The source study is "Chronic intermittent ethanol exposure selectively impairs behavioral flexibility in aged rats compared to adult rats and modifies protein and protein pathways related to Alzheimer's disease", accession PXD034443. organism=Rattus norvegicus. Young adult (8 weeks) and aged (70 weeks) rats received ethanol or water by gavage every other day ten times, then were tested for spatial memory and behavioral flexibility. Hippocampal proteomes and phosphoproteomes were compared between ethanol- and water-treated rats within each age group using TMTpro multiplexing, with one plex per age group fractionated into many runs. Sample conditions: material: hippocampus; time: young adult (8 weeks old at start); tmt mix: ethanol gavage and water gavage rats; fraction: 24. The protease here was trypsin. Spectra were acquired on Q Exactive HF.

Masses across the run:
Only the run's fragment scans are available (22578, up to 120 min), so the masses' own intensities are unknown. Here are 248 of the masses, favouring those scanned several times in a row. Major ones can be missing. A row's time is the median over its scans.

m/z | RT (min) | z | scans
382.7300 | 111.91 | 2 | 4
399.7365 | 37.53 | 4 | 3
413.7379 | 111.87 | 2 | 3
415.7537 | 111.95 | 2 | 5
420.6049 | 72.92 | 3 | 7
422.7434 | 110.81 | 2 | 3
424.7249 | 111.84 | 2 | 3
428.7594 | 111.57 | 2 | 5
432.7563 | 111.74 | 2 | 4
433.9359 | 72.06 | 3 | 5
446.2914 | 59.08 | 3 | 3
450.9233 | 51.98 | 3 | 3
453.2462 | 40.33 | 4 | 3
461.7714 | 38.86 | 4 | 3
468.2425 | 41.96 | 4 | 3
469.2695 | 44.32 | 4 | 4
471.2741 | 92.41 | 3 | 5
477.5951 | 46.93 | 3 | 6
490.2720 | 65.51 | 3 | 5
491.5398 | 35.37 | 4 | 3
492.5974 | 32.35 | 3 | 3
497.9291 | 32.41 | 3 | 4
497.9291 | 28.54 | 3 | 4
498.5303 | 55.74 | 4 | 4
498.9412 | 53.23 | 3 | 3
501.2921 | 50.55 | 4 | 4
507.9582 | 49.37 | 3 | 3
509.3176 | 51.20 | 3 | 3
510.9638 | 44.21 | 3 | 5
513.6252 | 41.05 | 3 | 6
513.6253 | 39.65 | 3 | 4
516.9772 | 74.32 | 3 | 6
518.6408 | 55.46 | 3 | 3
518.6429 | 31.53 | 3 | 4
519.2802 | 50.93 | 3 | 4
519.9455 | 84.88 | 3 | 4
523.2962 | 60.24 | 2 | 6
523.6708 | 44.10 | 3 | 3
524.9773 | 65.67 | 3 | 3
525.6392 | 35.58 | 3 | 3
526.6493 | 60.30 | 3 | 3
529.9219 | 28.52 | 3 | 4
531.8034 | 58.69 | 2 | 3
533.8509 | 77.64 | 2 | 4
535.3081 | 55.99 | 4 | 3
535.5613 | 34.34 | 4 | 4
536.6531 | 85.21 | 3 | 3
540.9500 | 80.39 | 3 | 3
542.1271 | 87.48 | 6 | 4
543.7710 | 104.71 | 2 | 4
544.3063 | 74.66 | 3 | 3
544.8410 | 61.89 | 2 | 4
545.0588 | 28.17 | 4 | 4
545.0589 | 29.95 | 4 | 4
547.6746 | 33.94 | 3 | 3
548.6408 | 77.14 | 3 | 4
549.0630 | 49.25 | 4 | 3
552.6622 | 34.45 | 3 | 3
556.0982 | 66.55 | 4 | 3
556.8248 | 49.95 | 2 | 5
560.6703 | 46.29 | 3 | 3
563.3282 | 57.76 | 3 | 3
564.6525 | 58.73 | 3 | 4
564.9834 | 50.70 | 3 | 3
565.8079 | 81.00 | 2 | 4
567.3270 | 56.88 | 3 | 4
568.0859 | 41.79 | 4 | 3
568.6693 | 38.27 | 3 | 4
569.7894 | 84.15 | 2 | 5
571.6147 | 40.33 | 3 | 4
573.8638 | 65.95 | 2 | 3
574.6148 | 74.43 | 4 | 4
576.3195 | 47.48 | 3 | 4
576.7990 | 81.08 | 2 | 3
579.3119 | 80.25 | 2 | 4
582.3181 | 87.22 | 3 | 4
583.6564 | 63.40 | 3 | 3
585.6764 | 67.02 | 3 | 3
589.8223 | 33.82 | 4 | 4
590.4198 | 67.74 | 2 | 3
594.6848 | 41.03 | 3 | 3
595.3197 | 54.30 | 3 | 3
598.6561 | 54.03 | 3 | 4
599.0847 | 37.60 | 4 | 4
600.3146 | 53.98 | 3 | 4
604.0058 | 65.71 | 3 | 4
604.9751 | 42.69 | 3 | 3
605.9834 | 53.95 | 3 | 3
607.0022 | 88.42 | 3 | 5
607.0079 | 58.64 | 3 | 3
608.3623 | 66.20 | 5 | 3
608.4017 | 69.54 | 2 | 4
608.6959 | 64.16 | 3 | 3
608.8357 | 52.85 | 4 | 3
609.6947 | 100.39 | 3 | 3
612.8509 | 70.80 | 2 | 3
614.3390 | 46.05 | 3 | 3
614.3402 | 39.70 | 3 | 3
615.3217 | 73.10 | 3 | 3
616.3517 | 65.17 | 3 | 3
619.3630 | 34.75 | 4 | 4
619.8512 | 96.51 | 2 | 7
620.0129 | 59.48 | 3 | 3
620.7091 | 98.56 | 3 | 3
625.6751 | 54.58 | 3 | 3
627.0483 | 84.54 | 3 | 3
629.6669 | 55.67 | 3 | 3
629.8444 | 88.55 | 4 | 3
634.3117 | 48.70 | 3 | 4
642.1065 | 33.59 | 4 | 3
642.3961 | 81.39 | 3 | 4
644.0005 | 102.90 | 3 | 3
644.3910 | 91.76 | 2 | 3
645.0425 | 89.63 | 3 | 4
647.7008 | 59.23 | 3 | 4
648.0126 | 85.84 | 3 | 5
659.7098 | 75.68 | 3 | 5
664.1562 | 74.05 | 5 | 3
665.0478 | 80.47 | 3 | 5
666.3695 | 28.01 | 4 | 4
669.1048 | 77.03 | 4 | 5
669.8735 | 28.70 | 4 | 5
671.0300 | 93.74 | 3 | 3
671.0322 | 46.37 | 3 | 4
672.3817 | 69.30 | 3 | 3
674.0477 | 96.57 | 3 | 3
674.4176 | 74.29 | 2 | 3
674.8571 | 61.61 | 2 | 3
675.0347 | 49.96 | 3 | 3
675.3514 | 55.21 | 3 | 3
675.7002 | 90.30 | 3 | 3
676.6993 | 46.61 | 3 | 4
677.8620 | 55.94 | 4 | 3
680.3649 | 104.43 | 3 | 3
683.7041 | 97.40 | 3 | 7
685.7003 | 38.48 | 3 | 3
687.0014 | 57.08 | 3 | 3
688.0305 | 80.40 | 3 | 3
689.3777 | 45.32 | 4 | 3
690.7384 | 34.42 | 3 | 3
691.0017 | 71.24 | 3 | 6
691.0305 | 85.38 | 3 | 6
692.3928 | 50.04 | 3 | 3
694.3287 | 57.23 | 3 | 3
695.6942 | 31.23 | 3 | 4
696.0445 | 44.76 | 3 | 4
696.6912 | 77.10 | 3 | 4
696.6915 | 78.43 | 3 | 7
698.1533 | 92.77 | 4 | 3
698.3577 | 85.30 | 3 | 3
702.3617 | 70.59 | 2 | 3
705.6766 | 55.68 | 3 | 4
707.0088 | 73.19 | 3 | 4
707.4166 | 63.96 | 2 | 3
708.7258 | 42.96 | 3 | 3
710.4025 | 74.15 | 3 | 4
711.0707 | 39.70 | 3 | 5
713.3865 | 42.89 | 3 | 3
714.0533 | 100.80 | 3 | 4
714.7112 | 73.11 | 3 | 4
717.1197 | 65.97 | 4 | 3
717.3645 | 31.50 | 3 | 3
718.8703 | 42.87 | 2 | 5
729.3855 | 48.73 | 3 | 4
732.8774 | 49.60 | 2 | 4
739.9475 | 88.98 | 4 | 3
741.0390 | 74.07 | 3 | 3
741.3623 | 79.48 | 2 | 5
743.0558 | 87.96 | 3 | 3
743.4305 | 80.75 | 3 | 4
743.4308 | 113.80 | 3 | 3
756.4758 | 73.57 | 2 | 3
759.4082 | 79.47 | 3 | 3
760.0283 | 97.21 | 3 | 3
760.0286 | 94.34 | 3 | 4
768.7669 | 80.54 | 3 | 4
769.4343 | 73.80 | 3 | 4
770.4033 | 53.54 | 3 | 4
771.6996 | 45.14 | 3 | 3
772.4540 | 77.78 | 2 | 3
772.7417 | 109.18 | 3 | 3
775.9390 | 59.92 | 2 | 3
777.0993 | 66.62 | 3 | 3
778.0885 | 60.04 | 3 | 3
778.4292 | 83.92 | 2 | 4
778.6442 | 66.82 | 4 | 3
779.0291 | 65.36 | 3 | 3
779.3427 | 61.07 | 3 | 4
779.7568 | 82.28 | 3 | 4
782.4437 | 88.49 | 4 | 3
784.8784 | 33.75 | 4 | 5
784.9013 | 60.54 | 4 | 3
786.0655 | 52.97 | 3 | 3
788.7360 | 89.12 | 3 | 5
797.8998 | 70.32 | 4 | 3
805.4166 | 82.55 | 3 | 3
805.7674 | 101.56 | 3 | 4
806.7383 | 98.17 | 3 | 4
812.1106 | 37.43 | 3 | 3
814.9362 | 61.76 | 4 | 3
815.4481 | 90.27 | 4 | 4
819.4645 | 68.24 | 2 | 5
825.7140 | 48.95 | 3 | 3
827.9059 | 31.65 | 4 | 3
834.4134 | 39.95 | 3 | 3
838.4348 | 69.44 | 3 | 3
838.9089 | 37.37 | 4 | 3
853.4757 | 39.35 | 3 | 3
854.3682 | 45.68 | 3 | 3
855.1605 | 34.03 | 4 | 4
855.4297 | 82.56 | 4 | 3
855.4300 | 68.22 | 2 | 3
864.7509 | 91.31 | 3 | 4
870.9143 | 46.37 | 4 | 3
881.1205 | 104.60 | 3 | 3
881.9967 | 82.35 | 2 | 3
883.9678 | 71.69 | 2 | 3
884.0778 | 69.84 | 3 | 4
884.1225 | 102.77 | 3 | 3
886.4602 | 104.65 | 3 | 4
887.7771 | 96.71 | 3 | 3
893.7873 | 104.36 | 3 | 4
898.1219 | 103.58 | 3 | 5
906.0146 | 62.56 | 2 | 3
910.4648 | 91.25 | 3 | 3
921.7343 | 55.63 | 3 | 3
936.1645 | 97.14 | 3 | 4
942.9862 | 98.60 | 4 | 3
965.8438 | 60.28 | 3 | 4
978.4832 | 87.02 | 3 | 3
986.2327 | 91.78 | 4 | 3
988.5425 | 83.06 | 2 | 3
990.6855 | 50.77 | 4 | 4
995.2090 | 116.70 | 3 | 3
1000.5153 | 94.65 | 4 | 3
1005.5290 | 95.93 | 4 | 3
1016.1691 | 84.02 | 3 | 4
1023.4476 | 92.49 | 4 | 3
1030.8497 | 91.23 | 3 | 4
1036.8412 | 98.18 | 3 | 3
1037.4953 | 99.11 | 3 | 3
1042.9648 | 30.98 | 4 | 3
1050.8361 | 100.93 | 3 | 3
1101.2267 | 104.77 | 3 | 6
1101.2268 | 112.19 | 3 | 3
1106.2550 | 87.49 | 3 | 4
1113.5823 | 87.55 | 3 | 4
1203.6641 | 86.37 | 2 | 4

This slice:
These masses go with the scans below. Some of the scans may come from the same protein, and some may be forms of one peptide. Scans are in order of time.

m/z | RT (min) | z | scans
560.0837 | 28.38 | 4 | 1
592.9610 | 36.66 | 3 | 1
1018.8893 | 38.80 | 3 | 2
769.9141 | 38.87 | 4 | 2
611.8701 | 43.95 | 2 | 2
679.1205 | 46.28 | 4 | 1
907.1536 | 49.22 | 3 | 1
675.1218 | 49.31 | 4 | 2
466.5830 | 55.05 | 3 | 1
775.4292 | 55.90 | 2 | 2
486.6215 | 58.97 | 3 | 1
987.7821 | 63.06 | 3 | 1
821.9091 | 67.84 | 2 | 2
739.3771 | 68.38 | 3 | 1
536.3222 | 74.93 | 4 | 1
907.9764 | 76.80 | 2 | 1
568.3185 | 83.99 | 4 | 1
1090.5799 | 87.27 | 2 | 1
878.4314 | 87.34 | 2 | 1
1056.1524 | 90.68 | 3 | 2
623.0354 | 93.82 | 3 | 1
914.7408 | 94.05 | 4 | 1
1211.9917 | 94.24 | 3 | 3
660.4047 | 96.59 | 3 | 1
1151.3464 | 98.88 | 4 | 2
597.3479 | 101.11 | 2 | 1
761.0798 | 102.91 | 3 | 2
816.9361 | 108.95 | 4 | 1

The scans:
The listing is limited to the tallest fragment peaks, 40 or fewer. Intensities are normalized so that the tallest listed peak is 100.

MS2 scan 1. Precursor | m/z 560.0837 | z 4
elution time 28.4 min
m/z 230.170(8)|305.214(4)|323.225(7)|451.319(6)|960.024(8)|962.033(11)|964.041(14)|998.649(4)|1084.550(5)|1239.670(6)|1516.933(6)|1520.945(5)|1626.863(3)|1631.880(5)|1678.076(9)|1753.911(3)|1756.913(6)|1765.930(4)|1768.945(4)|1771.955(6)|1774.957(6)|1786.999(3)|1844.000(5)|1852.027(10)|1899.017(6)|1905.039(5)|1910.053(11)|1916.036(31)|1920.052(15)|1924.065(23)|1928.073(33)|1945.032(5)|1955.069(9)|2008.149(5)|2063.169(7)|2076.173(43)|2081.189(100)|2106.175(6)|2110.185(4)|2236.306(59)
Leading candidate: (+304.21)-EK(+304.21)EEDK(+304.21)DK(+304.21)
Reliability: highly likely
Source protein: 26S proteasome non-ATPase regulatory subunit 2 (Psmd2, Q4FZT9)
Ion assignments:
| m/z | ion |
|---|---|
| 305.21 | whole tag |
| 451.32 | y1 |
| 998.65 | y3 |
| 1239.67 | b5 |
| 1787.00 | b7 |

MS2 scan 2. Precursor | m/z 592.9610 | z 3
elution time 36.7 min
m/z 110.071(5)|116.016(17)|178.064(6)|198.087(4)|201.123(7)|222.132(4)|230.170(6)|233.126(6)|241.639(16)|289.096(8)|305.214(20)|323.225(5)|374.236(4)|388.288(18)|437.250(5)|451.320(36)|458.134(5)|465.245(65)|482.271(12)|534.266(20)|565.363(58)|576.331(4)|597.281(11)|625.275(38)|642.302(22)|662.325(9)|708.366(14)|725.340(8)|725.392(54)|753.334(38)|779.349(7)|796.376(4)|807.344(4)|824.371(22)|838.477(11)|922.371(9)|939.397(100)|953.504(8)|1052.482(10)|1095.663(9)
Leading candidate: (+304.21)-C(+57.02)C(+57.02)QADLC(+57.02)NK(+304.21)
Reliability: almost certain
Source protein: CD59 glycoprotein (Cd59, P27274)
Ion assignments:
| m/z | ion |
|---|---|
| 289.10 | int C(+57.02)Q |
| 305.21 | whole tag |
| 437.25 | a1 |
| 451.32 | y1 |
| 465.25 | b1 |
| 565.36 | y2 |
| 597.28 | a2 |
| 625.28 | b2 |
| 708.37 | y3-NH3 |
| 725.34 | a3 |
| 725.39 | y3 |
| 753.33 | b3 |
| 796.38 | a4 |
| 807.34 | b4-NH3 |
| 824.37 | b4 |
| 838.48 | y4 |
| 922.37 | b5-NH3 |
| 939.40 | b5 |
| 953.50 | y5 |
| 1052.48 | b6 |

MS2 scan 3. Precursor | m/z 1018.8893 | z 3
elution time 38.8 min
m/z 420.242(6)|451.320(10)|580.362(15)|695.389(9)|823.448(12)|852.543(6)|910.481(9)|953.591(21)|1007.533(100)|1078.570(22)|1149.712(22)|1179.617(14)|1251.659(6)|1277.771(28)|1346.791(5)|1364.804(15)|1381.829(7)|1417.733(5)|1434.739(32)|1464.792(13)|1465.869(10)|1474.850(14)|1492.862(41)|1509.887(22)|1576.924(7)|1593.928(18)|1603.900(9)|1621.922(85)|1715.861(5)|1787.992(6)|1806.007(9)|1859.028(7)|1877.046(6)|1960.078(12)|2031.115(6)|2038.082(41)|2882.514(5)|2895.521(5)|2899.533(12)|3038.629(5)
Leading candidate: (+304.21)-DK(+304.21)TPVQSQQPSATAPSGADEK(+304.21)
Reliability: almost certain
Source protein: 26S proteasome non-ATPase regulatory subunit 2 (Psmd2, Q4FZT9)
Ion assignments:
| m/z | ion |
|---|---|
| 420.24 | b1 |
| 451.32 | y1 |
| 580.36 | y2 |
| 695.39 | y3 |
| 823.45 | y5 |
| 852.54 | b2 |
| 910.48 | y6 |
| 953.59 | b3 |
| 1007.53 | y7 |
| 1078.57 | y8 |
| 1149.71 | b5 |
| 1179.62 | y9 |
| 1277.77 | b6 |
| 1346.79 | b7-H2O |
| 1364.80 | b7 |
| 1434.74 | y12 |
| 1474.85 | b8-H2O |
| 1492.86 | b8 |
| 1603.90 | b9-NH3 |
| 1787.99 | b11-NH3 |
| 1859.03 | b12-NH3 |
| 1960.08 | b13-NH3 |
| 2031.12 | b14-NH3 |

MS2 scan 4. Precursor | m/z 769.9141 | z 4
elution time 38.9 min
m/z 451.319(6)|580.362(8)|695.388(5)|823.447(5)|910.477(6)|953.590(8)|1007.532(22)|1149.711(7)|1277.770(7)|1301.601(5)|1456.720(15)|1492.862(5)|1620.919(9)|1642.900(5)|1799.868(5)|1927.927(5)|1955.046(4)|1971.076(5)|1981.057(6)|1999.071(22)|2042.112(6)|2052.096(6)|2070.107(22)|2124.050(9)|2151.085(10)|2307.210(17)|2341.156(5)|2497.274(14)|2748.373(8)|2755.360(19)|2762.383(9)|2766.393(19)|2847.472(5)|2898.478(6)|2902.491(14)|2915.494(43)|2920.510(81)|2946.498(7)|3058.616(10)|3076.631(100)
Leading candidate: none found

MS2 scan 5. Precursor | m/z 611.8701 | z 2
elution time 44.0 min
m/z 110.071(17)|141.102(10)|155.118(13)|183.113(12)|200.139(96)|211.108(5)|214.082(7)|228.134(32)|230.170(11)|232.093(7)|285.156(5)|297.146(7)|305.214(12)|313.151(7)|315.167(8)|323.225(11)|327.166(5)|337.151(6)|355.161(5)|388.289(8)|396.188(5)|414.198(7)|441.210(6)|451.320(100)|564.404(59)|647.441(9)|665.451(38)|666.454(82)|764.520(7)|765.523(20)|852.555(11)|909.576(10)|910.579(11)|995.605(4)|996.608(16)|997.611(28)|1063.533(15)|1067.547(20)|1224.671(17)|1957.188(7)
Leading candidate: NISGSVTLK(+304.21)
Reliability: almost certain
Source protein: Protein associated with LIN7 2, MAGUK p55 family member (Pals2, B5DFE0)
Ion assignments:
| m/z | ion |
|---|---|
| 200.14 | a2 |
| 211.11 | b2-NH3 |
| 214.08 | int SGS-H2O |
| 228.13 | b2 |
| 232.09 | int SGS |
| 305.21 | whole tag |
| 315.17 | b3 |
| 355.16 | b4-NH3 |
| 441.21 | b5-H2O |
| 451.32 | y1 |
| 564.40 | y2 |
| 647.44 | y3-H2O |
| 665.45 | y3 |
| 764.52 | y4 |
| 995.61 | y7 |

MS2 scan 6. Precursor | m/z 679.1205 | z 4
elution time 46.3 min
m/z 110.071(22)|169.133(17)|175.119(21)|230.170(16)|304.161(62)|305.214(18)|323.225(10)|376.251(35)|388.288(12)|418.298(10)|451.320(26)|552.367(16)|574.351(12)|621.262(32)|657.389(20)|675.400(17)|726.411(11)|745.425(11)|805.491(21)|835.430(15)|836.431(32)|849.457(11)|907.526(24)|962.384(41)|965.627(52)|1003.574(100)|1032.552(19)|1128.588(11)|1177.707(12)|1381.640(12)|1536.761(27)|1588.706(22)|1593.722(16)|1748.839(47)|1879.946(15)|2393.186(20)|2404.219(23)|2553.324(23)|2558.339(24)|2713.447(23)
Leading candidate: (+304.21)-IK(+304.21)DPDAAK(+304.21)PEDW(+15.99)DER
Reliability: more likely than not
Source protein: Calreticulin (Calr, P18418), if the peptide is right
Ion assignments:
| m/z | ion |
|---|---|
| 175.12 | y1 |
| 304.16 | y2 |
| 305.21 | whole tag |
| 418.30 | b1 |
| 621.26 | y4 |
| 962.38 | y7 |
| 965.63 | b3 |
| 1177.71 | b5 |
| 1536.76 | y10 |
| 1748.84 | y12 |
| 2713.45 | p |

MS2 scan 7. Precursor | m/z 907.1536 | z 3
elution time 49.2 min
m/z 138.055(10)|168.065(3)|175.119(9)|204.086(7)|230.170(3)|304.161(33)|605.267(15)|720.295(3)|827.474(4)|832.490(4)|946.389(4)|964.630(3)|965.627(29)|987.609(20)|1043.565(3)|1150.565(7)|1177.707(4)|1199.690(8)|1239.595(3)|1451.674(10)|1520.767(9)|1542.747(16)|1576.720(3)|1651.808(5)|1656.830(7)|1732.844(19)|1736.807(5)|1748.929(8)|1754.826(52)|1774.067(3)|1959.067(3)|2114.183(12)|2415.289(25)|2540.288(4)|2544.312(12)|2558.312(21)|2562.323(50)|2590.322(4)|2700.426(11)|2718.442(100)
Leading candidate: (+304.21)-IK(+304.21)DPDAAK(+304.21)PEDWDER + a sodium ion in place of a proton (+21.982 Da) (site open)
Reliability: highly likely
Source protein: Calreticulin (Calr, P18418)
Ion assignments:
| m/z | ion |
|---|---|
| 175.12 | y1 |
| 304.16 | y2 |
| 605.27 | y4 |
| 720.30 | y5 |
| 946.39 | y7 |
| 965.63 | b3 |
| 1199.69 | b5 |
| 1520.77 | y10 |
| 1736.81 | y12-H2O |
| 1754.83 | y12 |
| 1774.07 | b8 |

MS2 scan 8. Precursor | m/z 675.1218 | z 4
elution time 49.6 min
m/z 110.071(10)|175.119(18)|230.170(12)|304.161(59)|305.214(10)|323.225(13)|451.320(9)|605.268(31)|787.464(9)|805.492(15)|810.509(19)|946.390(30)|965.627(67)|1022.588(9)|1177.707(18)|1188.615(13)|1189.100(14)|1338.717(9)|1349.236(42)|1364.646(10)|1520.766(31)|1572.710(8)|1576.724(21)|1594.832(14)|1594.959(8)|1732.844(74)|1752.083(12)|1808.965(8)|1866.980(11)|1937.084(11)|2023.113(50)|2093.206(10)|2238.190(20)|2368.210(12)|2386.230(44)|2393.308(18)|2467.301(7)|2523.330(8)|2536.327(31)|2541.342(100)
Compared with scan 7, this peptide measures about 21.98 Da lighter. The peaks in common include scan 7's b3, y1, y2, y4, y7 and y10. Shifted by that mass: that scan's b5 to 1177.71, b8 to 1752.08, y12 to 1732.84.
Leading candidate: (+304.21)-IK(+304.21)DPDAAK(+304.21)PEDWDER
Reliability: highly likely
Source protein: Calreticulin (Calr, P18418)
Ion assignments:
| m/z | ion |
|---|---|
| 175.12 | y1 |
| 304.16 | y2 |
| 305.21 | whole tag |
| 605.27 | y4 |
| 787.46 | int PDAAK(+304.21) |
| 946.39 | y7 |
| 965.63 | b3 |
| 1177.71 | b5 |
| 1349.24 | p++ |
| 1520.77 | y10 |
| 1732.84 | y12 |
| 1752.08 | b8 |
| 2093.21 | b11 |

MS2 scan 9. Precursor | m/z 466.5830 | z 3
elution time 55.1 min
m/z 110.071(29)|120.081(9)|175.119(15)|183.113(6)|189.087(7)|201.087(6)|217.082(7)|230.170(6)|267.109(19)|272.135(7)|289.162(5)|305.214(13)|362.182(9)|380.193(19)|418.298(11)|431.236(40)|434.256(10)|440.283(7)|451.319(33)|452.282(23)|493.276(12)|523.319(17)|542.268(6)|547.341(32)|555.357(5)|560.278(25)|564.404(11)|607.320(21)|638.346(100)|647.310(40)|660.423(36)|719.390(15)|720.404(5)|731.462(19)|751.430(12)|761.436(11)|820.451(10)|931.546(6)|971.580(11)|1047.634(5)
Leading candidate: (+304.21)-FADLSEAANR
Reliability: almost certain
Source protein: Vimentin (Vim, P31000)
Ion assignments:
| m/z | ion |
|---|---|
| 120.08 | immonium F |
| 175.12 | y1 |
| 189.09 | int SE-CO |
| 201.09 | int EA |
| 217.08 | int SE |
| 272.14 | y2-NH3 |
| 289.16 | y2 |
| 305.21 | whole tag |
| 431.24 | y4 |
| 452.28 | b1 |
| 523.32 | b2 |
| 542.27 | y5-H2O |
| 560.28 | y5 |
| 638.35 | b3 |
| 647.31 | y6 |
| 751.43 | b4 |
| 820.45 | b5-H2O |

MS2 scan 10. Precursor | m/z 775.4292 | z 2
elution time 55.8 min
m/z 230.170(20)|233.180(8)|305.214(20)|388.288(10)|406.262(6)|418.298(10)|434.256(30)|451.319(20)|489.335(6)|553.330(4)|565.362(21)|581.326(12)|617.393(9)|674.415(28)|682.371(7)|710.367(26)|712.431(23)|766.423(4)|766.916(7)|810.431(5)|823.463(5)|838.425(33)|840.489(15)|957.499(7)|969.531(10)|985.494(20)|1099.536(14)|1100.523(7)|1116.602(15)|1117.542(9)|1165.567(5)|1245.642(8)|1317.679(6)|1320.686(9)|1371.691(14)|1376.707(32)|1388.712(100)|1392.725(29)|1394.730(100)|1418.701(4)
Leading candidate: (+304.21)-EFEQFNK(+304.21)
Reliability: almost certain
Source protein: Syndetin (Vps50, F1LSG8)
Ion assignments:
| m/z | ion |
|---|---|
| 305.21 | whole tag |
| 406.26 | a1 |
| 434.26 | b1 |
| 451.32 | y1 |
| 553.33 | a2 |
| 565.36 | y2 |
| 581.33 | b2 |
| 682.37 | a3 |
| 710.37 | b3 |
| 712.43 | y3 |
| 766.42 | p-H2O++ |
| 766.92 | p-NH3++ |
| 810.43 | a4 |
| 823.46 | y4-NH3 |
| 838.43 | b4 |
| 840.49 | y4 |
| 957.50 | a5 |
| 969.53 | y5 |
| 985.49 | b5 |
| 1099.54 | b6 |
| 1116.60 | y6 |

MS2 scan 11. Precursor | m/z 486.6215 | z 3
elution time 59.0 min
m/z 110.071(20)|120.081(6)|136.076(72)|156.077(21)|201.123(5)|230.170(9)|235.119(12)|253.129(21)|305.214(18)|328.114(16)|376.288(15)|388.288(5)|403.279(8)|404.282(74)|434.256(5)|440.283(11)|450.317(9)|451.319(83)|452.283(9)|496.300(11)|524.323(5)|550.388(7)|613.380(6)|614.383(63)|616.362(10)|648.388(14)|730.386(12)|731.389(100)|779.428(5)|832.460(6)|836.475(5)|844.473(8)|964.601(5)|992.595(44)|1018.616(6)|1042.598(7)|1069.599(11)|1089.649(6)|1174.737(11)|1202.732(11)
Leading candidate: (+304.21)-VPDDIYK(+304.21)
Reliability: highly likely
Source protein: 26S proteasome non-ATPase regulatory subunit 2 (Psmd2, Q4FZT9)
Ion assignments:
| m/z | ion |
|---|---|
| 136.08 | immonium Y |
| 305.21 | whole tag |
| 328.11 | int PDD |
| 376.29 | a1 |
| 404.28 | b1 |
| 451.32 | y1 |
| 614.38 | y2 |
| 616.36 | b3 |
| 731.39 | b4 |
| 844.47 | b5 |

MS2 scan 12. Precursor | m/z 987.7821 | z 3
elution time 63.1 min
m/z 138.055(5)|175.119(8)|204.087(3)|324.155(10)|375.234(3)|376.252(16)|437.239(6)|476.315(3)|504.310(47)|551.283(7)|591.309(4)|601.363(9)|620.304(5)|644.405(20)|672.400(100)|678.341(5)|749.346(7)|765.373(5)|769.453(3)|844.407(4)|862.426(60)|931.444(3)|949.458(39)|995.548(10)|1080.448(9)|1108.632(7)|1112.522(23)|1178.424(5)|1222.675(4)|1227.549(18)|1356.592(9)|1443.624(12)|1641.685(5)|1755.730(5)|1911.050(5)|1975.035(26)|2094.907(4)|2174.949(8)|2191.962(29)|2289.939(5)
Leading candidate: unidentified

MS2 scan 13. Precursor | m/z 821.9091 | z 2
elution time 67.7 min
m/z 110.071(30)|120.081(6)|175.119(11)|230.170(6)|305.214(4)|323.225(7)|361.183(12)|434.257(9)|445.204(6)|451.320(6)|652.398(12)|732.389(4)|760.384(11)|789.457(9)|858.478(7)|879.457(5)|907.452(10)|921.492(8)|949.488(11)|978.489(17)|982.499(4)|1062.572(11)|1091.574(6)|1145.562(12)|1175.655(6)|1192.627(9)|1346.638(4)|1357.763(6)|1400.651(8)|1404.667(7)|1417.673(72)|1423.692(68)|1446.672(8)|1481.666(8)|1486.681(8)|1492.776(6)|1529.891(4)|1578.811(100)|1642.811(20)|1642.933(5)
Leading candidate: (+304.21)-EYYFAITM(+15.99)ER
Reliability: highly likely
Source protein: Succinate--CoA ligase [ADP-forming] subunit beta, mitochondrial (Sucla2, A0A8I6A1U8)
Ion assignments:
| m/z | ion |
|---|---|
| 120.08 | immonium F |
| 175.12 | y1 |
| 305.21 | whole tag |
| 434.26 | b1 |
| 732.39 | a3 |
| 760.38 | b3 |
| 879.46 | a4 |
| 907.45 | b4 |
| 978.49 | b5 |
| 982.50 | y8-CH4SO |
| 1091.57 | b6 |
| 1145.56 | y9-CH4SO |
| 1192.63 | b7 |
| 1642.81 | p |

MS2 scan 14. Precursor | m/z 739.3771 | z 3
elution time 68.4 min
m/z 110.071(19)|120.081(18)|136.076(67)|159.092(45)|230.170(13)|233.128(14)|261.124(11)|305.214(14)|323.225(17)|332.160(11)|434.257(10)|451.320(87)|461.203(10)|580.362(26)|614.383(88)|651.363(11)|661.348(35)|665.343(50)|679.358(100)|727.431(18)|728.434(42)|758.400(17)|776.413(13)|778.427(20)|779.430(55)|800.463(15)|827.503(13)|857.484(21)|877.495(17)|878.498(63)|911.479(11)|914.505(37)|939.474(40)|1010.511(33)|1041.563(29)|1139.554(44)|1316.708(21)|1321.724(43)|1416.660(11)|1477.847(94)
Leading candidate: (+304.21)-ESGTPYAEYGGWYK(+304.21)
Reliability: almost certain
Source protein: Kinesin light chain 4 (Klc4, Q5PQM2)
Ion assignments:
| m/z | ion |
|---|---|
| 136.08 | immonium Y |
| 159.09 | immonium W |
| 233.13 | int PY-CO |
| 261.12 | int PY |
| 305.21 | whole tag |
| 332.16 | int PYA |
| 434.26 | b1 |
| 451.32 | y1 |
| 461.20 | int PYAE |
| 614.38 | y2 |
| 651.36 | a4 |
| 661.35 | b4-H2O |
| 679.36 | b4 |
| 758.40 | b5-H2O |
| 776.41 | b5 |
| 800.46 | y3 |
| 857.48 | y4 |
| 911.48 | a6 |
| 914.51 | y5 |
| 939.47 | b6 |
| 1010.51 | b7 |
| 1139.55 | b8 |
| 1416.66 | b11 |

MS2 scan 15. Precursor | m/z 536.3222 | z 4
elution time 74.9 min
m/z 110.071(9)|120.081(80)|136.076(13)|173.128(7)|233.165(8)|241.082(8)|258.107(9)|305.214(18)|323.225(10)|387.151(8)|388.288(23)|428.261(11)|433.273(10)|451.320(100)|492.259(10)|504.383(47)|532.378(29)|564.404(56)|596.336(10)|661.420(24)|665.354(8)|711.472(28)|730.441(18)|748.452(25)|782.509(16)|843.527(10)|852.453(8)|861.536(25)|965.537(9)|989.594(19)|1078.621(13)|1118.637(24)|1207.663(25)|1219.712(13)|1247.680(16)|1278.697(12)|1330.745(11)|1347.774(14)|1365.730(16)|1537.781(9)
Leading candidate: K(+304.21)VESLQEEIAFLK(+304.21)
Reliability: highly likely
Source protein: Vimentin (Vim, P31000)
Ion assignments:
| m/z | ion |
|---|---|
| 120.08 | immonium F |
| 258.11 | int QE |
| 305.21 | whole tag |
| 387.15 | int QEE |
| 451.32 | y1 |
| 504.38 | a2 |
| 532.38 | b2 |
| 564.40 | y2 |
| 661.42 | b3 |
| 711.47 | y3 |
| 730.44 | b4-H2O |
| 748.45 | b4 |
| 782.51 | y4 |
| 843.53 | b5-H2O |
| 861.54 | b5 |
| 989.59 | b6 |
| 1118.64 | b7 |
| 1247.68 | b8 |

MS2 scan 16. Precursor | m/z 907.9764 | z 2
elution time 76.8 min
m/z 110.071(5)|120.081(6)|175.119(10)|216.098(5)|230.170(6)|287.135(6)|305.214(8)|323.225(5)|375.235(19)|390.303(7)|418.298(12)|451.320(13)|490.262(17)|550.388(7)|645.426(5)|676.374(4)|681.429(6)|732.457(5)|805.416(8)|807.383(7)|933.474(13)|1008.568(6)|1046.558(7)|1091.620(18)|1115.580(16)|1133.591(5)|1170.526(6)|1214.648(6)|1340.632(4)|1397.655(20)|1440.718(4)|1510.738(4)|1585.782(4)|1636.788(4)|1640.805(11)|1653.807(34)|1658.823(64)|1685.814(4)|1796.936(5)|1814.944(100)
Leading candidate: (+304.21)-IGGLSFETTDDSLR
Reliability: almost certain
Source protein: Heterogeneous nuclear ribonucleoprotein A3 (Hnrnpa3, Q6URK4)
Ion assignments:
| m/z | ion |
|---|---|
| 120.08 | immonium F |
| 175.12 | y1 |
| 305.21 | whole tag |
| 375.24 | y3 |
| 390.30 | a1 |
| 418.30 | b1 |
| 490.26 | y4 |
| 645.43 | b4 |
| 732.46 | b5 |
| 807.38 | y7 |
| 1008.57 | b7 |
| 1170.53 | y10 |
| 1340.63 | y12 |
| 1397.66 | y13 |
| 1440.72 | b11 |
| 1814.94 | p |

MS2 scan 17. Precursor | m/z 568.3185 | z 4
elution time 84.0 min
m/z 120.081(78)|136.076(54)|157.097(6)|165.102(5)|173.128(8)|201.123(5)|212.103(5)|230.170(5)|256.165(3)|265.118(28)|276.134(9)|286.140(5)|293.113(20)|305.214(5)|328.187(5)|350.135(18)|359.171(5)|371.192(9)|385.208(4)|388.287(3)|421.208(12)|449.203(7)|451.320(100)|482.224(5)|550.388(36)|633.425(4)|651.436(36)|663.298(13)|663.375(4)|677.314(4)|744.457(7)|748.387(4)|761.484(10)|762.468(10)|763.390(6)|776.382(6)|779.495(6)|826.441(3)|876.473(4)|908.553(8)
Leading candidate: (+304.21)-EGGSAGLIPSQFLEEK(+304.21)
Reliability: about even
Source protein: Protein associated with LIN7 2, MAGUK p55 family member (Pals2, B5DFE0), if the peptide is right
Ion assignments:
| m/z | ion |
|---|---|
| 120.08 | immonium F |
| 305.21 | whole tag |
| 451.32 | y1 |
| 763.39 | b6 |
| 876.47 | b7 |

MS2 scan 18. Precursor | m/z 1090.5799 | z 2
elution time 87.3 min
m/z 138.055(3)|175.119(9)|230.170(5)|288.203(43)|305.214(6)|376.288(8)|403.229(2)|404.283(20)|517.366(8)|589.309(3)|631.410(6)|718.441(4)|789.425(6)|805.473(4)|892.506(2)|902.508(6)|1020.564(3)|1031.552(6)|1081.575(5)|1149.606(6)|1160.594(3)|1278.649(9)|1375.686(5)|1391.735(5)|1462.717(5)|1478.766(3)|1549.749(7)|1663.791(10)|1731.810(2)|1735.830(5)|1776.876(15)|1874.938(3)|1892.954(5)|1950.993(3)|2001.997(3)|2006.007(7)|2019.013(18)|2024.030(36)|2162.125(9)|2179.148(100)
Leading candidate: (+304.21)-VLNSSSQEEISIWDIR
Reliability: almost certain
Source protein: Trafficking protein particle complex subunit 14 (Trappc14, A0A0G2KAX2)
Ion assignments:
| m/z | ion |
|---|---|
| 175.12 | y1 |
| 288.20 | y2 |
| 305.21 | whole tag |
| 376.29 | a1 |
| 403.23 | y3 |
| 404.28 | b1 |
| 517.37 | b2 |
| 589.31 | y4 |
| 631.41 | b3 |
| 718.44 | b4 |
| 789.43 | y6 |
| 805.47 | b5 |
| 892.51 | b6 |
| 902.51 | y7 |
| 1020.56 | b7 |
| 1031.55 | y8 |
| 1081.58 | p-H2O++ |
| 1149.61 | b8 |
| 1160.59 | y9 |
| 1278.65 | b9 |
| 1375.69 | y11 |
| 1391.74 | b10 |
| 1462.72 | y12 |
| 1478.77 | b11 |
| 1549.75 | y13 |
| 1663.79 | y14 |
| 1776.88 | y15 |
| 1874.94 | b14-H2O |
| 1892.95 | b14 |

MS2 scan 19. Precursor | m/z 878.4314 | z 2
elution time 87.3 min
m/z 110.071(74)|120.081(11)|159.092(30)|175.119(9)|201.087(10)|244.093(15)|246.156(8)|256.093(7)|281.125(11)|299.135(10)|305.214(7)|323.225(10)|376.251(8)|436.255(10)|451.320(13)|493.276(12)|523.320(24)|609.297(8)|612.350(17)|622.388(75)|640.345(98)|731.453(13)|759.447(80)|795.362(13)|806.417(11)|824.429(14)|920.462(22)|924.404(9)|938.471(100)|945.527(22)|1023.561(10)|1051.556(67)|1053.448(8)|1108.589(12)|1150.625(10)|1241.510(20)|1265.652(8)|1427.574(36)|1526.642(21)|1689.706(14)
Leading candidate: (+304.21)-MGFPSNIVDSAAEN
Reliability: almost certain
Source protein: Succinate--CoA ligase [ADP-forming] subunit beta, mitochondrial (Sucla2, A0A8I6A1U8)
Ion assignments:
| m/z | ion |
|---|---|
| 120.08 | immonium F |
| 201.09 | int AE |
| 244.09 | y2-H2O |
| 281.13 | int PSN-H2O |
| 299.14 | int PSN |
| 305.21 | whole tag |
| 436.26 | b1 |
| 493.28 | b2 |
| 612.35 | a3 |
| 640.35 | b3 |
| 806.42 | b5-H2O |
| 824.43 | b5 |
| 920.46 | b6-H2O |
| 938.47 | b6 |
| 1023.56 | a7 |
| 1051.56 | b7 |
| 1150.63 | b8 |
| 1265.65 | b9 |

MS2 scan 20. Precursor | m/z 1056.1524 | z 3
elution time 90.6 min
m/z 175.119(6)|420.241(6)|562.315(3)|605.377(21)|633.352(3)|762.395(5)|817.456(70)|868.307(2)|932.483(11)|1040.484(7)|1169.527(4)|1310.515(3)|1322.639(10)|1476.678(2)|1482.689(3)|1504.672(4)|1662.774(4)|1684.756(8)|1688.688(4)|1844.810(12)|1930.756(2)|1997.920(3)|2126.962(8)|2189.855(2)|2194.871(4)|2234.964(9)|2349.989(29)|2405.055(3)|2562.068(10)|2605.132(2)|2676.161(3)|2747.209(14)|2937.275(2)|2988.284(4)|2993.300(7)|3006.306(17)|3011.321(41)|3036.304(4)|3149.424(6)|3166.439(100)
Leading candidate: (+304.21)-DAAAEYDELAEPQDFQDDPDIVAFR and a sodium ion in place of a proton (+21.982 Da), position not fixed by the fragments
Reliability: highly likely
Source protein: Dynactin subunit 4 (Dctn4, Q9QUR2)
Ion assignments:
| m/z | ion |
|---|---|
| 175.12 | y1 |
| 420.24 | b1 |
| 562.32 | b3 |
| 605.38 | y5 |
| 633.35 | b4 |
| 762.40 | b5 |
| 817.46 | y7 |
| 932.48 | y8 |
| 1040.48 | b7 |
| 1169.53 | b8 |
| 1322.64 | y11 |
| 1476.68 | a11 |
| 1504.67 | b11 |
| 1662.77 | y14 |
| 1844.81 | b14 |
| 1997.92 | y17 |
| 2126.96 | y18 |
| 2234.96 | b17 |
| 2349.99 | b18 |
| 2405.06 | y20 |
| 2562.07 | b20 |
| 2605.13 | y22 |
| 2676.16 | y23 |
| 2747.21 | y24 |
| 3166.44 | p |

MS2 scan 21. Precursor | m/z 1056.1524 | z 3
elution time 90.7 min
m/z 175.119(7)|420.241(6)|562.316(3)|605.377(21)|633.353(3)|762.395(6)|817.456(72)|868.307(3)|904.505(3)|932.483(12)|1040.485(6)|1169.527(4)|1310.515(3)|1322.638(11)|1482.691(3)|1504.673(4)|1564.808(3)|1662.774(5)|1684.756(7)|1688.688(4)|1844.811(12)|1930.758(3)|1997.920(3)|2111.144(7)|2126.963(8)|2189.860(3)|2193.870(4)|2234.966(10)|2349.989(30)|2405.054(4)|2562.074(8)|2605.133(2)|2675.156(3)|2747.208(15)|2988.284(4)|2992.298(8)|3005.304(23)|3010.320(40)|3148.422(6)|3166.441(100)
The same precursor as scan 20 and at about the same time. The peaks in common include scan 20's y8, y11, y14, y17, y18, y20, y22 and y24.
Leading candidate: (+304.21)-DAAAEYDELAEPQDFQDDPDIVAFR plus a sodium ion in place of a proton (+21.982 Da), site not determined
Reliability: highly likely
Source protein: Dynactin subunit 4 (Dctn4, Q9QUR2)
Ion assignments:
| m/z | ion |
|---|---|
| 175.12 | y1 |
| 420.24 | b1 |
| 562.32 | b3 |
| 605.38 | y5 |
| 633.35 | b4 |
| 762.40 | b5 |
| 817.46 | y7 |
| 932.48 | y8 |
| 1040.49 | b7 |
| 1169.53 | b8 |
| 1322.64 | y11 |
| 1504.67 | b11 |
| 1662.77 | y14 |
| 1844.81 | b14 |
| 1997.92 | y17 |
| 2126.96 | y18 |
| 2234.97 | b17 |
| 2349.99 | b18 |
| 2405.05 | y20 |
| 2562.07 | b20 |
| 2605.13 | y22 |
| 2675.16 | b21 |
| 2747.21 | y24 |
| 3166.44 | p |

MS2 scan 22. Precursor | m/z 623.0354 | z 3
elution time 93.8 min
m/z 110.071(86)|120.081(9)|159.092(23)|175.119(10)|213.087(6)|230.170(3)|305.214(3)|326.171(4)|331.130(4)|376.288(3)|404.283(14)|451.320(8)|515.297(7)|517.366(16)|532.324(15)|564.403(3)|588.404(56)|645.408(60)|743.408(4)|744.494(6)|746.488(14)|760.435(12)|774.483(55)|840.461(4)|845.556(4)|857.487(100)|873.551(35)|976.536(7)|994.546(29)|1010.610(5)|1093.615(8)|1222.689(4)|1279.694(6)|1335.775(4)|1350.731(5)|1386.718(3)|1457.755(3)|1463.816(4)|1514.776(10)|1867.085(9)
Leading candidate: (+304.21)-VLAWVHPDLPLFR
Reliability: almost certain
Source protein: Family with sequence similarity 124 member A (Fam124a, A0A0G2JV50)
Ion assignments:
| m/z | ion |
|---|---|
| 110.07 | immonium H |
| 120.08 | immonium F |
| 159.09 | immonium W |
| 175.12 | y1 |
| 213.09 | int PD |
| 305.21 | whole tag |
| 326.17 | int PDL |
| 376.29 | a1 |
| 404.28 | b1 |
| 515.30 | y4-NH3 |
| 517.37 | b2 |
| 532.32 | y4 |
| 588.40 | b3 |
| 645.41 | y5 |
| 743.41 | y6-NH3 |
| 746.49 | a4 |
| 760.44 | y6 |
| 774.48 | b4 |
| 840.46 | y7-NH3 |
| 845.56 | a5 |
| 857.49 | y7 |
| 873.55 | b5 |
| 976.54 | y8-H2O |
| 994.55 | y8 |
| 1010.61 | b6 |
| 1093.62 | y9 |
| 1222.69 | b8 |
| 1279.69 | y10 |
| 1335.78 | b9 |
| 1350.73 | y11 |
| 1463.82 | y12 |
| 1867.09 | p |

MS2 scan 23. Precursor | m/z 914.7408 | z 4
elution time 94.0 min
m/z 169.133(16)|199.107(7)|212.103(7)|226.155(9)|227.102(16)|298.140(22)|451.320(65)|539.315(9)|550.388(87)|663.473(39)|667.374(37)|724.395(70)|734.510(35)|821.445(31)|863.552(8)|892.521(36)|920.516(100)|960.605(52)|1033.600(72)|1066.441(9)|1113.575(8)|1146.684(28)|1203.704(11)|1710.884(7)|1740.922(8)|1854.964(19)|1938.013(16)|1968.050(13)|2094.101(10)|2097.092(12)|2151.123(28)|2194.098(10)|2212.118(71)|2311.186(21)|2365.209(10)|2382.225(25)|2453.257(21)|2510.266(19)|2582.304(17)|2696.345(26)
Leading candidate: (+304.21)-SFQGPVLIGSSQGGVNIEDVAAENPEAIVK(+304.21) and a sodium ion in place of a proton (+21.982 Da), position not fixed by the fragments
Reliability: highly likely
Source protein: Succinate--CoA ligase [ADP-forming] subunit beta, mitochondrial (Sucla2, A0A8I6A1U8)
Ion assignments:
| m/z | ion |
|---|---|
| 199.11 | int PE-CO |
| 212.10 | int NP |
| 227.10 | int PE |
| 298.14 | int PEA |
| 451.32 | y1 |
| 539.32 | b2 |
| 550.39 | y2 |
| 663.47 | y3 |
| 667.37 | b3 |
| 724.40 | b4 |
| 734.51 | y4 |
| 821.45 | b5 |
| 863.55 | y5 |
| 892.52 | a6 |
| 920.52 | b6 |
| 960.61 | y6 |
| 1033.60 | b7 |
| 1146.68 | b8 |
| 1203.70 | b9 |
| 1710.88 | y13 |
| 1938.01 | y15 |
| 2094.10 | y17 |
| 2097.09 | b18 |
| 2151.12 | y18 |
| 2194.10 | b19-H2O |
| 2212.12 | b19 |
| 2311.19 | b20 |
| 2365.21 | b21-NH3 |
| 2382.23 | b21 |
| 2453.26 | b22 |
| 2510.27 | y22 |
| 2582.30 | b23 |
| 2696.35 | b24 |

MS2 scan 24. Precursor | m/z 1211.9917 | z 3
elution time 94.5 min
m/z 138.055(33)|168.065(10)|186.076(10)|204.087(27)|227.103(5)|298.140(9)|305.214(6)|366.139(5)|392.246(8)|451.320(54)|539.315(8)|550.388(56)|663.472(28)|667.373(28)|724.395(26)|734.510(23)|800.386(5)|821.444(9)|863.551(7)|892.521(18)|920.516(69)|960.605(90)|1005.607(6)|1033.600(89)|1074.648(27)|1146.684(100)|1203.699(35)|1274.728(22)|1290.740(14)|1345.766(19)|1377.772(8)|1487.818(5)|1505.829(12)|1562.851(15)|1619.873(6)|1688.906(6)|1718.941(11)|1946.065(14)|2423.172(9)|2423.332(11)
Compared with scan 23, the neutral mass is about 21.98 Da lighter. The peaks in common include scan 23's b8, b9, y1, y2, y3, y4, y5 and y6. Shifted by that mass: that scan's y13 to 1688.91.
Leading candidate: (+304.21)-SFQGPVLIGSSQGGVNIEDVAAENPEAIVK(+304.21)
Reliability: almost certain
Source protein: Succinate--CoA ligase [ADP-forming] subunit beta, mitochondrial (Sucla2, A0A8I6A1U8)
Ion assignments:
| m/z | ion |
|---|---|
| 227.10 | int PE |
| 298.14 | int PEA |
| 305.21 | whole tag |
| 392.25 | b1 |
| 451.32 | y1 |
| 539.32 | b2 |
| 550.39 | y2 |
| 663.47 | y3 |
| 667.37 | b3 |
| 724.40 | b4 |
| 734.51 | y4 |
| 821.44 | b5 |
| 863.55 | y5 |
| 892.52 | a6 |
| 920.52 | b6 |
| 960.61 | y6 |
| 1005.61 | a7 |
| 1033.60 | b7 |
| 1074.65 | y7 |
| 1146.68 | b8 |
| 1203.70 | b9 |
| 1274.73 | y9 |
| 1290.74 | b10 |
| 1345.77 | y10 |
| 1377.77 | b11 |
| 1487.82 | b12-H2O |
| 1505.83 | b12 |
| 1562.85 | b13 |
| 1619.87 | b14 |
| 1688.91 | y13 |
| 1718.94 | b15 |
| 1946.07 | b17 |

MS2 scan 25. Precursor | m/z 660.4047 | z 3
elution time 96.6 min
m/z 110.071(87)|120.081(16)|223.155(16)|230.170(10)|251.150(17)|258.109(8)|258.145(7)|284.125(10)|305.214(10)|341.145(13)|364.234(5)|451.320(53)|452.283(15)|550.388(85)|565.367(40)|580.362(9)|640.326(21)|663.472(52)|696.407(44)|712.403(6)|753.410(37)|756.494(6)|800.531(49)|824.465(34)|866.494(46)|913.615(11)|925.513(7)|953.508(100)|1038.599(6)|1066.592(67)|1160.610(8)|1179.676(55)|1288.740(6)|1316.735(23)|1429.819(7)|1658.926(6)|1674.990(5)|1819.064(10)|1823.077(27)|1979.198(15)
Leading candidate: (+304.21)-FIMQELLHIVK(+304.21)
Reliability: almost certain
Source protein: Importin 8 (Ipo8, A0A0G2K6J6)
Ion assignments:
| m/z | ion |
|---|---|
| 110.07 | immonium H |
| 120.08 | immonium F |
| 223.16 | int LH-CO |
| 251.15 | int LH |
| 258.11 | int QE |
| 305.21 | whole tag |
| 364.23 | int LLH |
| 451.32 | y1 |
| 452.28 | b1 |
| 550.39 | y2 |
| 565.37 | b2 |
| 663.47 | y3 |
| 696.41 | b3 |
| 800.53 | y4 |
| 824.47 | b4 |
| 913.62 | y5 |
| 925.51 | a5 |
| 953.51 | b5 |
| 1038.60 | a6 |
| 1066.59 | b6 |
| 1179.68 | b7 |
| 1288.74 | a8 |
| 1316.74 | b8 |
| 1429.82 | b9 |
| 1979.20 | p |

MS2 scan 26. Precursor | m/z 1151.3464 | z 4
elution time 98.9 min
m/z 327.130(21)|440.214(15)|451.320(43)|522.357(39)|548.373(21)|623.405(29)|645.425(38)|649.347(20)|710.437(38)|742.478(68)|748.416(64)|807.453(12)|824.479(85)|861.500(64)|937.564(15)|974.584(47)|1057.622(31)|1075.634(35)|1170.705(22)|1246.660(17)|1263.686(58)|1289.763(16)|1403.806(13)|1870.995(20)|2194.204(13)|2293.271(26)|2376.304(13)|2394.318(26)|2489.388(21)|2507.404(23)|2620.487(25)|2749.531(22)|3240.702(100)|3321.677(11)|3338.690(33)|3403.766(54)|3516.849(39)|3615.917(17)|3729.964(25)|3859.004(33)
Leading candidate: (+304.21)-ESQVLLTLTNPVENLTHVTLLEC(+57.02)EEGDPDNINSTAK(+304.21)
Reliability: almost certain
Source protein: Dynactin subunit 4 (Dctn4, Q9QUR2)
Ion assignments:
| m/z | ion |
|---|---|
| 327.13 | int PDN |
| 440.21 | int NPVE |
| 451.32 | y1 |
| 522.36 | y2 |
| 623.41 | y3 |
| 649.35 | b3 |
| 710.44 | y4 |
| 748.42 | b4 |
| 807.45 | y5-NH3 |
| 824.48 | y5 |
| 861.50 | b5 |
| 937.56 | y6 |
| 974.58 | b6 |
| 1057.62 | b7-H2O |
| 1075.63 | b7 |
| 1170.71 | b8-H2O |
| 1246.66 | y9-NH3 |
| 1263.69 | y9 |
| 1289.76 | b9 |
| 1403.81 | b10 |
| 2194.20 | b17 |
| 2293.27 | b18 |
| 2376.30 | b19-H2O |
| 2394.32 | b19 |
| 2489.39 | b20-H2O |
| 2507.40 | b20 |
| 2620.49 | b21 |
| 2749.53 | b22 |
| 3321.68 | b27-H2O |

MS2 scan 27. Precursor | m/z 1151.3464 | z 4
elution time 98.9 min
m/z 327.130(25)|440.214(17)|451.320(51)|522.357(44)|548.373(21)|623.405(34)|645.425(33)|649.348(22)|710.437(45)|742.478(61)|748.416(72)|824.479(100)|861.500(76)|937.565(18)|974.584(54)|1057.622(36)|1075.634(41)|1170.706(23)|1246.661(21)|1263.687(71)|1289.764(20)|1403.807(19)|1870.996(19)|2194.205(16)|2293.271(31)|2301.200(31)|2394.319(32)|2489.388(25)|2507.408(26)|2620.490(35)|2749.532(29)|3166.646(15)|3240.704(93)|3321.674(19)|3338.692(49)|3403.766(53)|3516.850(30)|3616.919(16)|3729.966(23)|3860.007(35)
The same precursor as scan 26 and at about the same time. Recurring here: that scan's b22, y1, y2, y3, y4, y5, y6 and y9.
Leading candidate: (+304.21)-ESQVLLTLTNPVENLTHVTLLEC(+57.02)EEGDPDNINSTAK(+304.21)
Reliability: almost certain
Source protein: Dynactin subunit 4 (Dctn4, Q9QUR2)
Ion assignments:
| m/z | ion |
|---|---|
| 327.13 | int PDN |
| 440.21 | int NPVE |
| 451.32 | y1 |
| 522.36 | y2 |
| 623.41 | y3 |
| 649.35 | b3 |
| 710.44 | y4 |
| 748.42 | b4 |
| 824.48 | y5 |
| 861.50 | b5 |
| 937.57 | y6 |
| 974.58 | b6 |
| 1057.62 | b7-H2O |
| 1075.63 | b7 |
| 1170.71 | b8-H2O |
| 1246.66 | y9-NH3 |
| 1263.69 | y9 |
| 1289.76 | b9 |
| 1403.81 | b10 |
| 2194.21 | b17 |
| 2293.27 | b18 |
| 2394.32 | b19 |
| 2489.39 | b20-H2O |
| 2507.41 | b20 |
| 2620.49 | b21 |
| 2749.53 | b22 |
| 3321.67 | b27-H2O |

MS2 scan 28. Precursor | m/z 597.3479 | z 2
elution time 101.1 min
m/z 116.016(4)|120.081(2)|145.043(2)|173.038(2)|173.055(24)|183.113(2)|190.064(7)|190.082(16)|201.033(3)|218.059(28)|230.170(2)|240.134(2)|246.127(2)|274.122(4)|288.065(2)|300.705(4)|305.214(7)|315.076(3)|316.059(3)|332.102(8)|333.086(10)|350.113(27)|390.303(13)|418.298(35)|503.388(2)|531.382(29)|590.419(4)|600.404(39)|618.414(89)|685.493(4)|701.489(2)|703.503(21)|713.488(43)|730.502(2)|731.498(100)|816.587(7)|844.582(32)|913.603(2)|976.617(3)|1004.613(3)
Leading candidate: (+304.21)-ILSLIC(+57.02)GN
Reliability: almost certain
Source protein: Phospholipase A-2-activating protein (Plaa, P54319)
Ion assignments:
| m/z | ion |
|---|---|
| 173.06 | y2-NH3 |
| 190.06 | int C(+57.02)G-CO |
| 190.08 | y2 |
| 218.06 | int C(+57.02)G |
| 246.13 | int IC(+57.02)-CO |
| 274.12 | int IC(+57.02) |
| 305.21 | whole tag |
| 332.10 | y3-H2O |
| 333.09 | y3-NH3 |
| 350.11 | y3 |
| 390.30 | a1 |
| 418.30 | b1 |
| 503.39 | a2 |
| 531.38 | b2 |
| 590.42 | a3 |
| 600.40 | b3-H2O |
| 618.41 | b3 |
| 703.50 | a4 |
| 713.49 | b4-H2O |
| 731.50 | b4 |
| 816.59 | a5 |
| 844.58 | b5 |
| 976.62 | a6 |
| 1004.61 | b6 |

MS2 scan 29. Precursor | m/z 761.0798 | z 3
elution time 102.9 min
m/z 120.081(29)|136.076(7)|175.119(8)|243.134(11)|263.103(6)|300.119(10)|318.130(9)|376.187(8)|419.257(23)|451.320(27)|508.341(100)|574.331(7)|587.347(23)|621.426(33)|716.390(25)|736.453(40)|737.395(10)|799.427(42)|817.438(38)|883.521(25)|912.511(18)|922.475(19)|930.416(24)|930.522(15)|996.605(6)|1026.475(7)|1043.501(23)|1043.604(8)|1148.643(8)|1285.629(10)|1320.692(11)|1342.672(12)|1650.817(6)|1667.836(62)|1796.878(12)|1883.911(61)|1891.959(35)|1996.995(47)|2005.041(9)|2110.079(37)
Leading candidate: TSEIEGANQLLELFDLGK(+304.21)
Reliability: almost certain
Source protein: Magnesium-dependent phosphatase 1 (Mdp1, D4A4U3)
Ion assignments:
| m/z | ion |
|---|---|
| 120.08 | immonium F |
| 300.12 | b3-H2O |
| 318.13 | b3 |
| 376.19 | int LFD |
| 451.32 | y1 |
| 508.34 | y2 |
| 621.43 | y3 |
| 736.45 | y4 |
| 883.52 | y5 |
| 930.42 | b9 |
| 996.61 | y6 |
| 1026.48 | b10-NH3 |
| 1043.50 | b10 |
| 1285.63 | b12 |

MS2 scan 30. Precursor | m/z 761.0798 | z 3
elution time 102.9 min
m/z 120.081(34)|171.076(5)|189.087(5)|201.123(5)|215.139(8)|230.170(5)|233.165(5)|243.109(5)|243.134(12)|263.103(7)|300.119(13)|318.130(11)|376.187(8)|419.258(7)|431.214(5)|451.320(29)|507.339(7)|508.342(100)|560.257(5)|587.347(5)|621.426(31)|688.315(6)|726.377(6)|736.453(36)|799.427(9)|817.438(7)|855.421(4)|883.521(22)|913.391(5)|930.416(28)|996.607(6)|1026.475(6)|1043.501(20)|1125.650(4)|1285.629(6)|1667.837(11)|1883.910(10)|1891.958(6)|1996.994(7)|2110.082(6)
Same precursor as scan 29 and at about the same time. The peaks in common include that scan's b10, b12, y1, y2, y3, y4, y5 and y6.
Leading candidate: TSEIEGANQLLELFDLGK(+304.21)
Reliability: almost certain
Source protein: Magnesium-dependent phosphatase 1 (Mdp1, D4A4U3)
Ion assignments:
| m/z | ion |
|---|---|
| 120.08 | immonium F |
| 171.08 | b2-H2O |
| 189.09 | b2 |
| 215.14 | int EI-CO |
| 243.11 | int NQ |
| 243.13 | int EI |
| 263.10 | int FD |
| 300.12 | b3-H2O |
| 318.13 | b3 |
| 376.19 | int LFD |
| 431.21 | b4 |
| 451.32 | y1 |
| 508.34 | y2 |
| 560.26 | b5 |
| 621.43 | y3 |
| 688.32 | b7 |
| 736.45 | y4 |
| 883.52 | y5 |
| 913.39 | b9-NH3 |
| 930.42 | b9 |
| 996.61 | y6 |
| 1026.48 | b10-NH3 |
| 1043.50 | b10 |
| 1125.65 | y7 |
| 1285.63 | b12 |

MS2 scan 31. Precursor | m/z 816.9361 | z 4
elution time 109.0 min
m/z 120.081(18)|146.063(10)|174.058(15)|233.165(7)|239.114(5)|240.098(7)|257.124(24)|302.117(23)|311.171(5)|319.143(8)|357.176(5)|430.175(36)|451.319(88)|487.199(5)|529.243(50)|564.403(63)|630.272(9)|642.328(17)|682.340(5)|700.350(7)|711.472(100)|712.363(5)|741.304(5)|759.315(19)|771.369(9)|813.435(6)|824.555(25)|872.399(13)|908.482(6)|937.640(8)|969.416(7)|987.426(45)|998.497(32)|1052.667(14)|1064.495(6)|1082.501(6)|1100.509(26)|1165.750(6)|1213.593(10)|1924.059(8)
Leading candidate: (+42.01)-MQQVLENLTELPSSTGAEEIDLIFLK(+304.21)
Reliability: almost certain
Source protein: Protein associated with LIN7 2, MAGUK p55 family member (Pals2, B5DFE0)
Ion assignments:
| m/z | ion |
|---|---|
| 120.08 | immonium F |
| 146.06 | a1 |
| 174.06 | b1 |
| 257.12 | int QQ |
| 302.12 | b2 |
| 357.18 | int LEN |
| 430.18 | b3 |
| 451.32 | y1 |
| 529.24 | b4 |
| 564.40 | y2 |
| 642.33 | b5 |
| 711.47 | y3 |
| 771.37 | b6 |
| 824.56 | y4 |
| 937.64 | y5 |
| 998.50 | b8 |
| 1052.67 | y6 |
| 1165.75 | y7 |
| 1924.06 | y15 |

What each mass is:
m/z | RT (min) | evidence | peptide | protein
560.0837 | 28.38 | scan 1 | (+304.21)-EK(+304.21)EEDK(+304.21)DK(+304.21) | Psmd2
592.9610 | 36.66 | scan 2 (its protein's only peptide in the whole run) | (+304.21)-C(+57.02)C(+57.02)QADLC(+57.02)NK(+304.21) | Cd59 (rests on one peptide)
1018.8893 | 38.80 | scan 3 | (+304.21)-DK(+304.21)TPVQSQQPSATAPSGADEK(+304.21) | Psmd2
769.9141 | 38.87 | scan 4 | no label | -
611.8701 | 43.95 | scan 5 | NISGSVTLK(+304.21) | Pals2
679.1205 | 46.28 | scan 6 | (+304.21)-IK(+304.21)DPDAAK(+304.21)PEDW(+15.99)DER (uncertain) | Calr, if the peptide is right
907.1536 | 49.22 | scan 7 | (+304.21)-IK(+304.21)DPDAAK(+304.21)PEDWDER with a sodium ion in place of a proton (+21.982 Da); the site is not settled | Calr
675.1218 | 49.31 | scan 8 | (+304.21)-IK(+304.21)DPDAAK(+304.21)PEDWDER | Calr
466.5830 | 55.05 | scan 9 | (+304.21)-FADLSEAANR | Vim
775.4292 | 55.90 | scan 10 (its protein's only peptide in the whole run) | (+304.21)-EFEQFNK(+304.21) | Vps50 (rests on one peptide)
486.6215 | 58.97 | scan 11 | (+304.21)-VPDDIYK(+304.21) | Psmd2
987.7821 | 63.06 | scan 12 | no label | -
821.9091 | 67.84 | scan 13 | (+304.21)-EYYFAITM(+15.99)ER | Sucla2
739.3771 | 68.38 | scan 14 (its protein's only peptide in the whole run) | (+304.21)-ESGTPYAEYGGWYK(+304.21) | Klc4 (rests on one peptide)
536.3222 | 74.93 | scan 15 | K(+304.21)VESLQEEIAFLK(+304.21) | Vim
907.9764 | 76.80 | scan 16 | (+304.21)-IGGLSFETTDDSLR | Hnrnpa3
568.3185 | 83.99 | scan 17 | (+304.21)-EGGSAGLIPSQFLEEK(+304.21) (uncertain) | Pals2, if the peptide is right
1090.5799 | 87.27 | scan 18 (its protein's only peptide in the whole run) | (+304.21)-VLNSSSQEEISIWDIR | Trappc14 (rests on one peptide)
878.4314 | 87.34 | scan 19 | (+304.21)-MGFPSNIVDSAAEN | Sucla2
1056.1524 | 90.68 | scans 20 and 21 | (+304.21)-DAAAEYDELAEPQDFQDDPDIVAFR plus a sodium ion in place of a proton (+21.982 Da), site not determined | Dctn4
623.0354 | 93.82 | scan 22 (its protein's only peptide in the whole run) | (+304.21)-VLAWVHPDLPLFR | Fam124a (rests on one peptide)
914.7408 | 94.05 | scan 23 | (+304.21)-SFQGPVLIGSSQGGVNIEDVAAENPEAIVK(+304.21) + a sodium ion in place of a proton (+21.982 Da) (site open) | Sucla2
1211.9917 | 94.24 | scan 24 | (+304.21)-SFQGPVLIGSSQGGVNIEDVAAENPEAIVK(+304.21) | Sucla2
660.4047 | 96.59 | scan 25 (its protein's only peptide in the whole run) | (+304.21)-FIMQELLHIVK(+304.21) | Ipo8 (rests on one peptide)
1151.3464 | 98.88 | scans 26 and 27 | (+304.21)-ESQVLLTLTNPVENLTHVTLLEC(+57.02)EEGDPDNINSTAK(+304.21) | Dctn4
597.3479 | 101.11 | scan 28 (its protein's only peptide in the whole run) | (+304.21)-ILSLIC(+57.02)GN | Plaa (rests on one peptide)
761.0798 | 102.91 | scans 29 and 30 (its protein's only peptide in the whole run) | TSEIEGANQLLELFDLGK(+304.21) | Mdp1 (rests on one peptide)
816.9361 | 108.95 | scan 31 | (+42.01)-MQQVLENLTELPSSTGAEEIDLIFLK(+304.21) | Pals2

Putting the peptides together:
- Scans 1, 3 and 11: 3 peptides of 26S proteasome non-ATPase regulatory subunit 2 (Psmd2, Q4FZT9). These scans cover residues 7-27, 344-350 and 624-631 of its 908 residues.
- Scans 5 and 31: 2 peptides of Protein associated with LIN7 2, MAGUK p55 family member (Pals2, B5DFE0). These scans cover residues 27-52 and 222-230 of its 566 residues. Scan 17 may belong here too.
- Scans 9 and 15: 2 peptides of Vimentin (Vim, P31000). These scans cover residues 223-235 and 295-304 of its 466 residues.
- Scans 13, 19, 23 and 24: 3 peptides of Succinate--CoA ligase [ADP-forming] subunit beta, mitochondrial (Sucla2, A0A8I6A1U8). These scans cover residues 168-207 and 228-241 of its 451 residues.
- Scans 20, 21, 26 and 27: 2 peptides of Dynactin subunit 4 (Dctn4, Q9QUR2). These scans cover residues 329-364 and 378-402 of its 467 residues.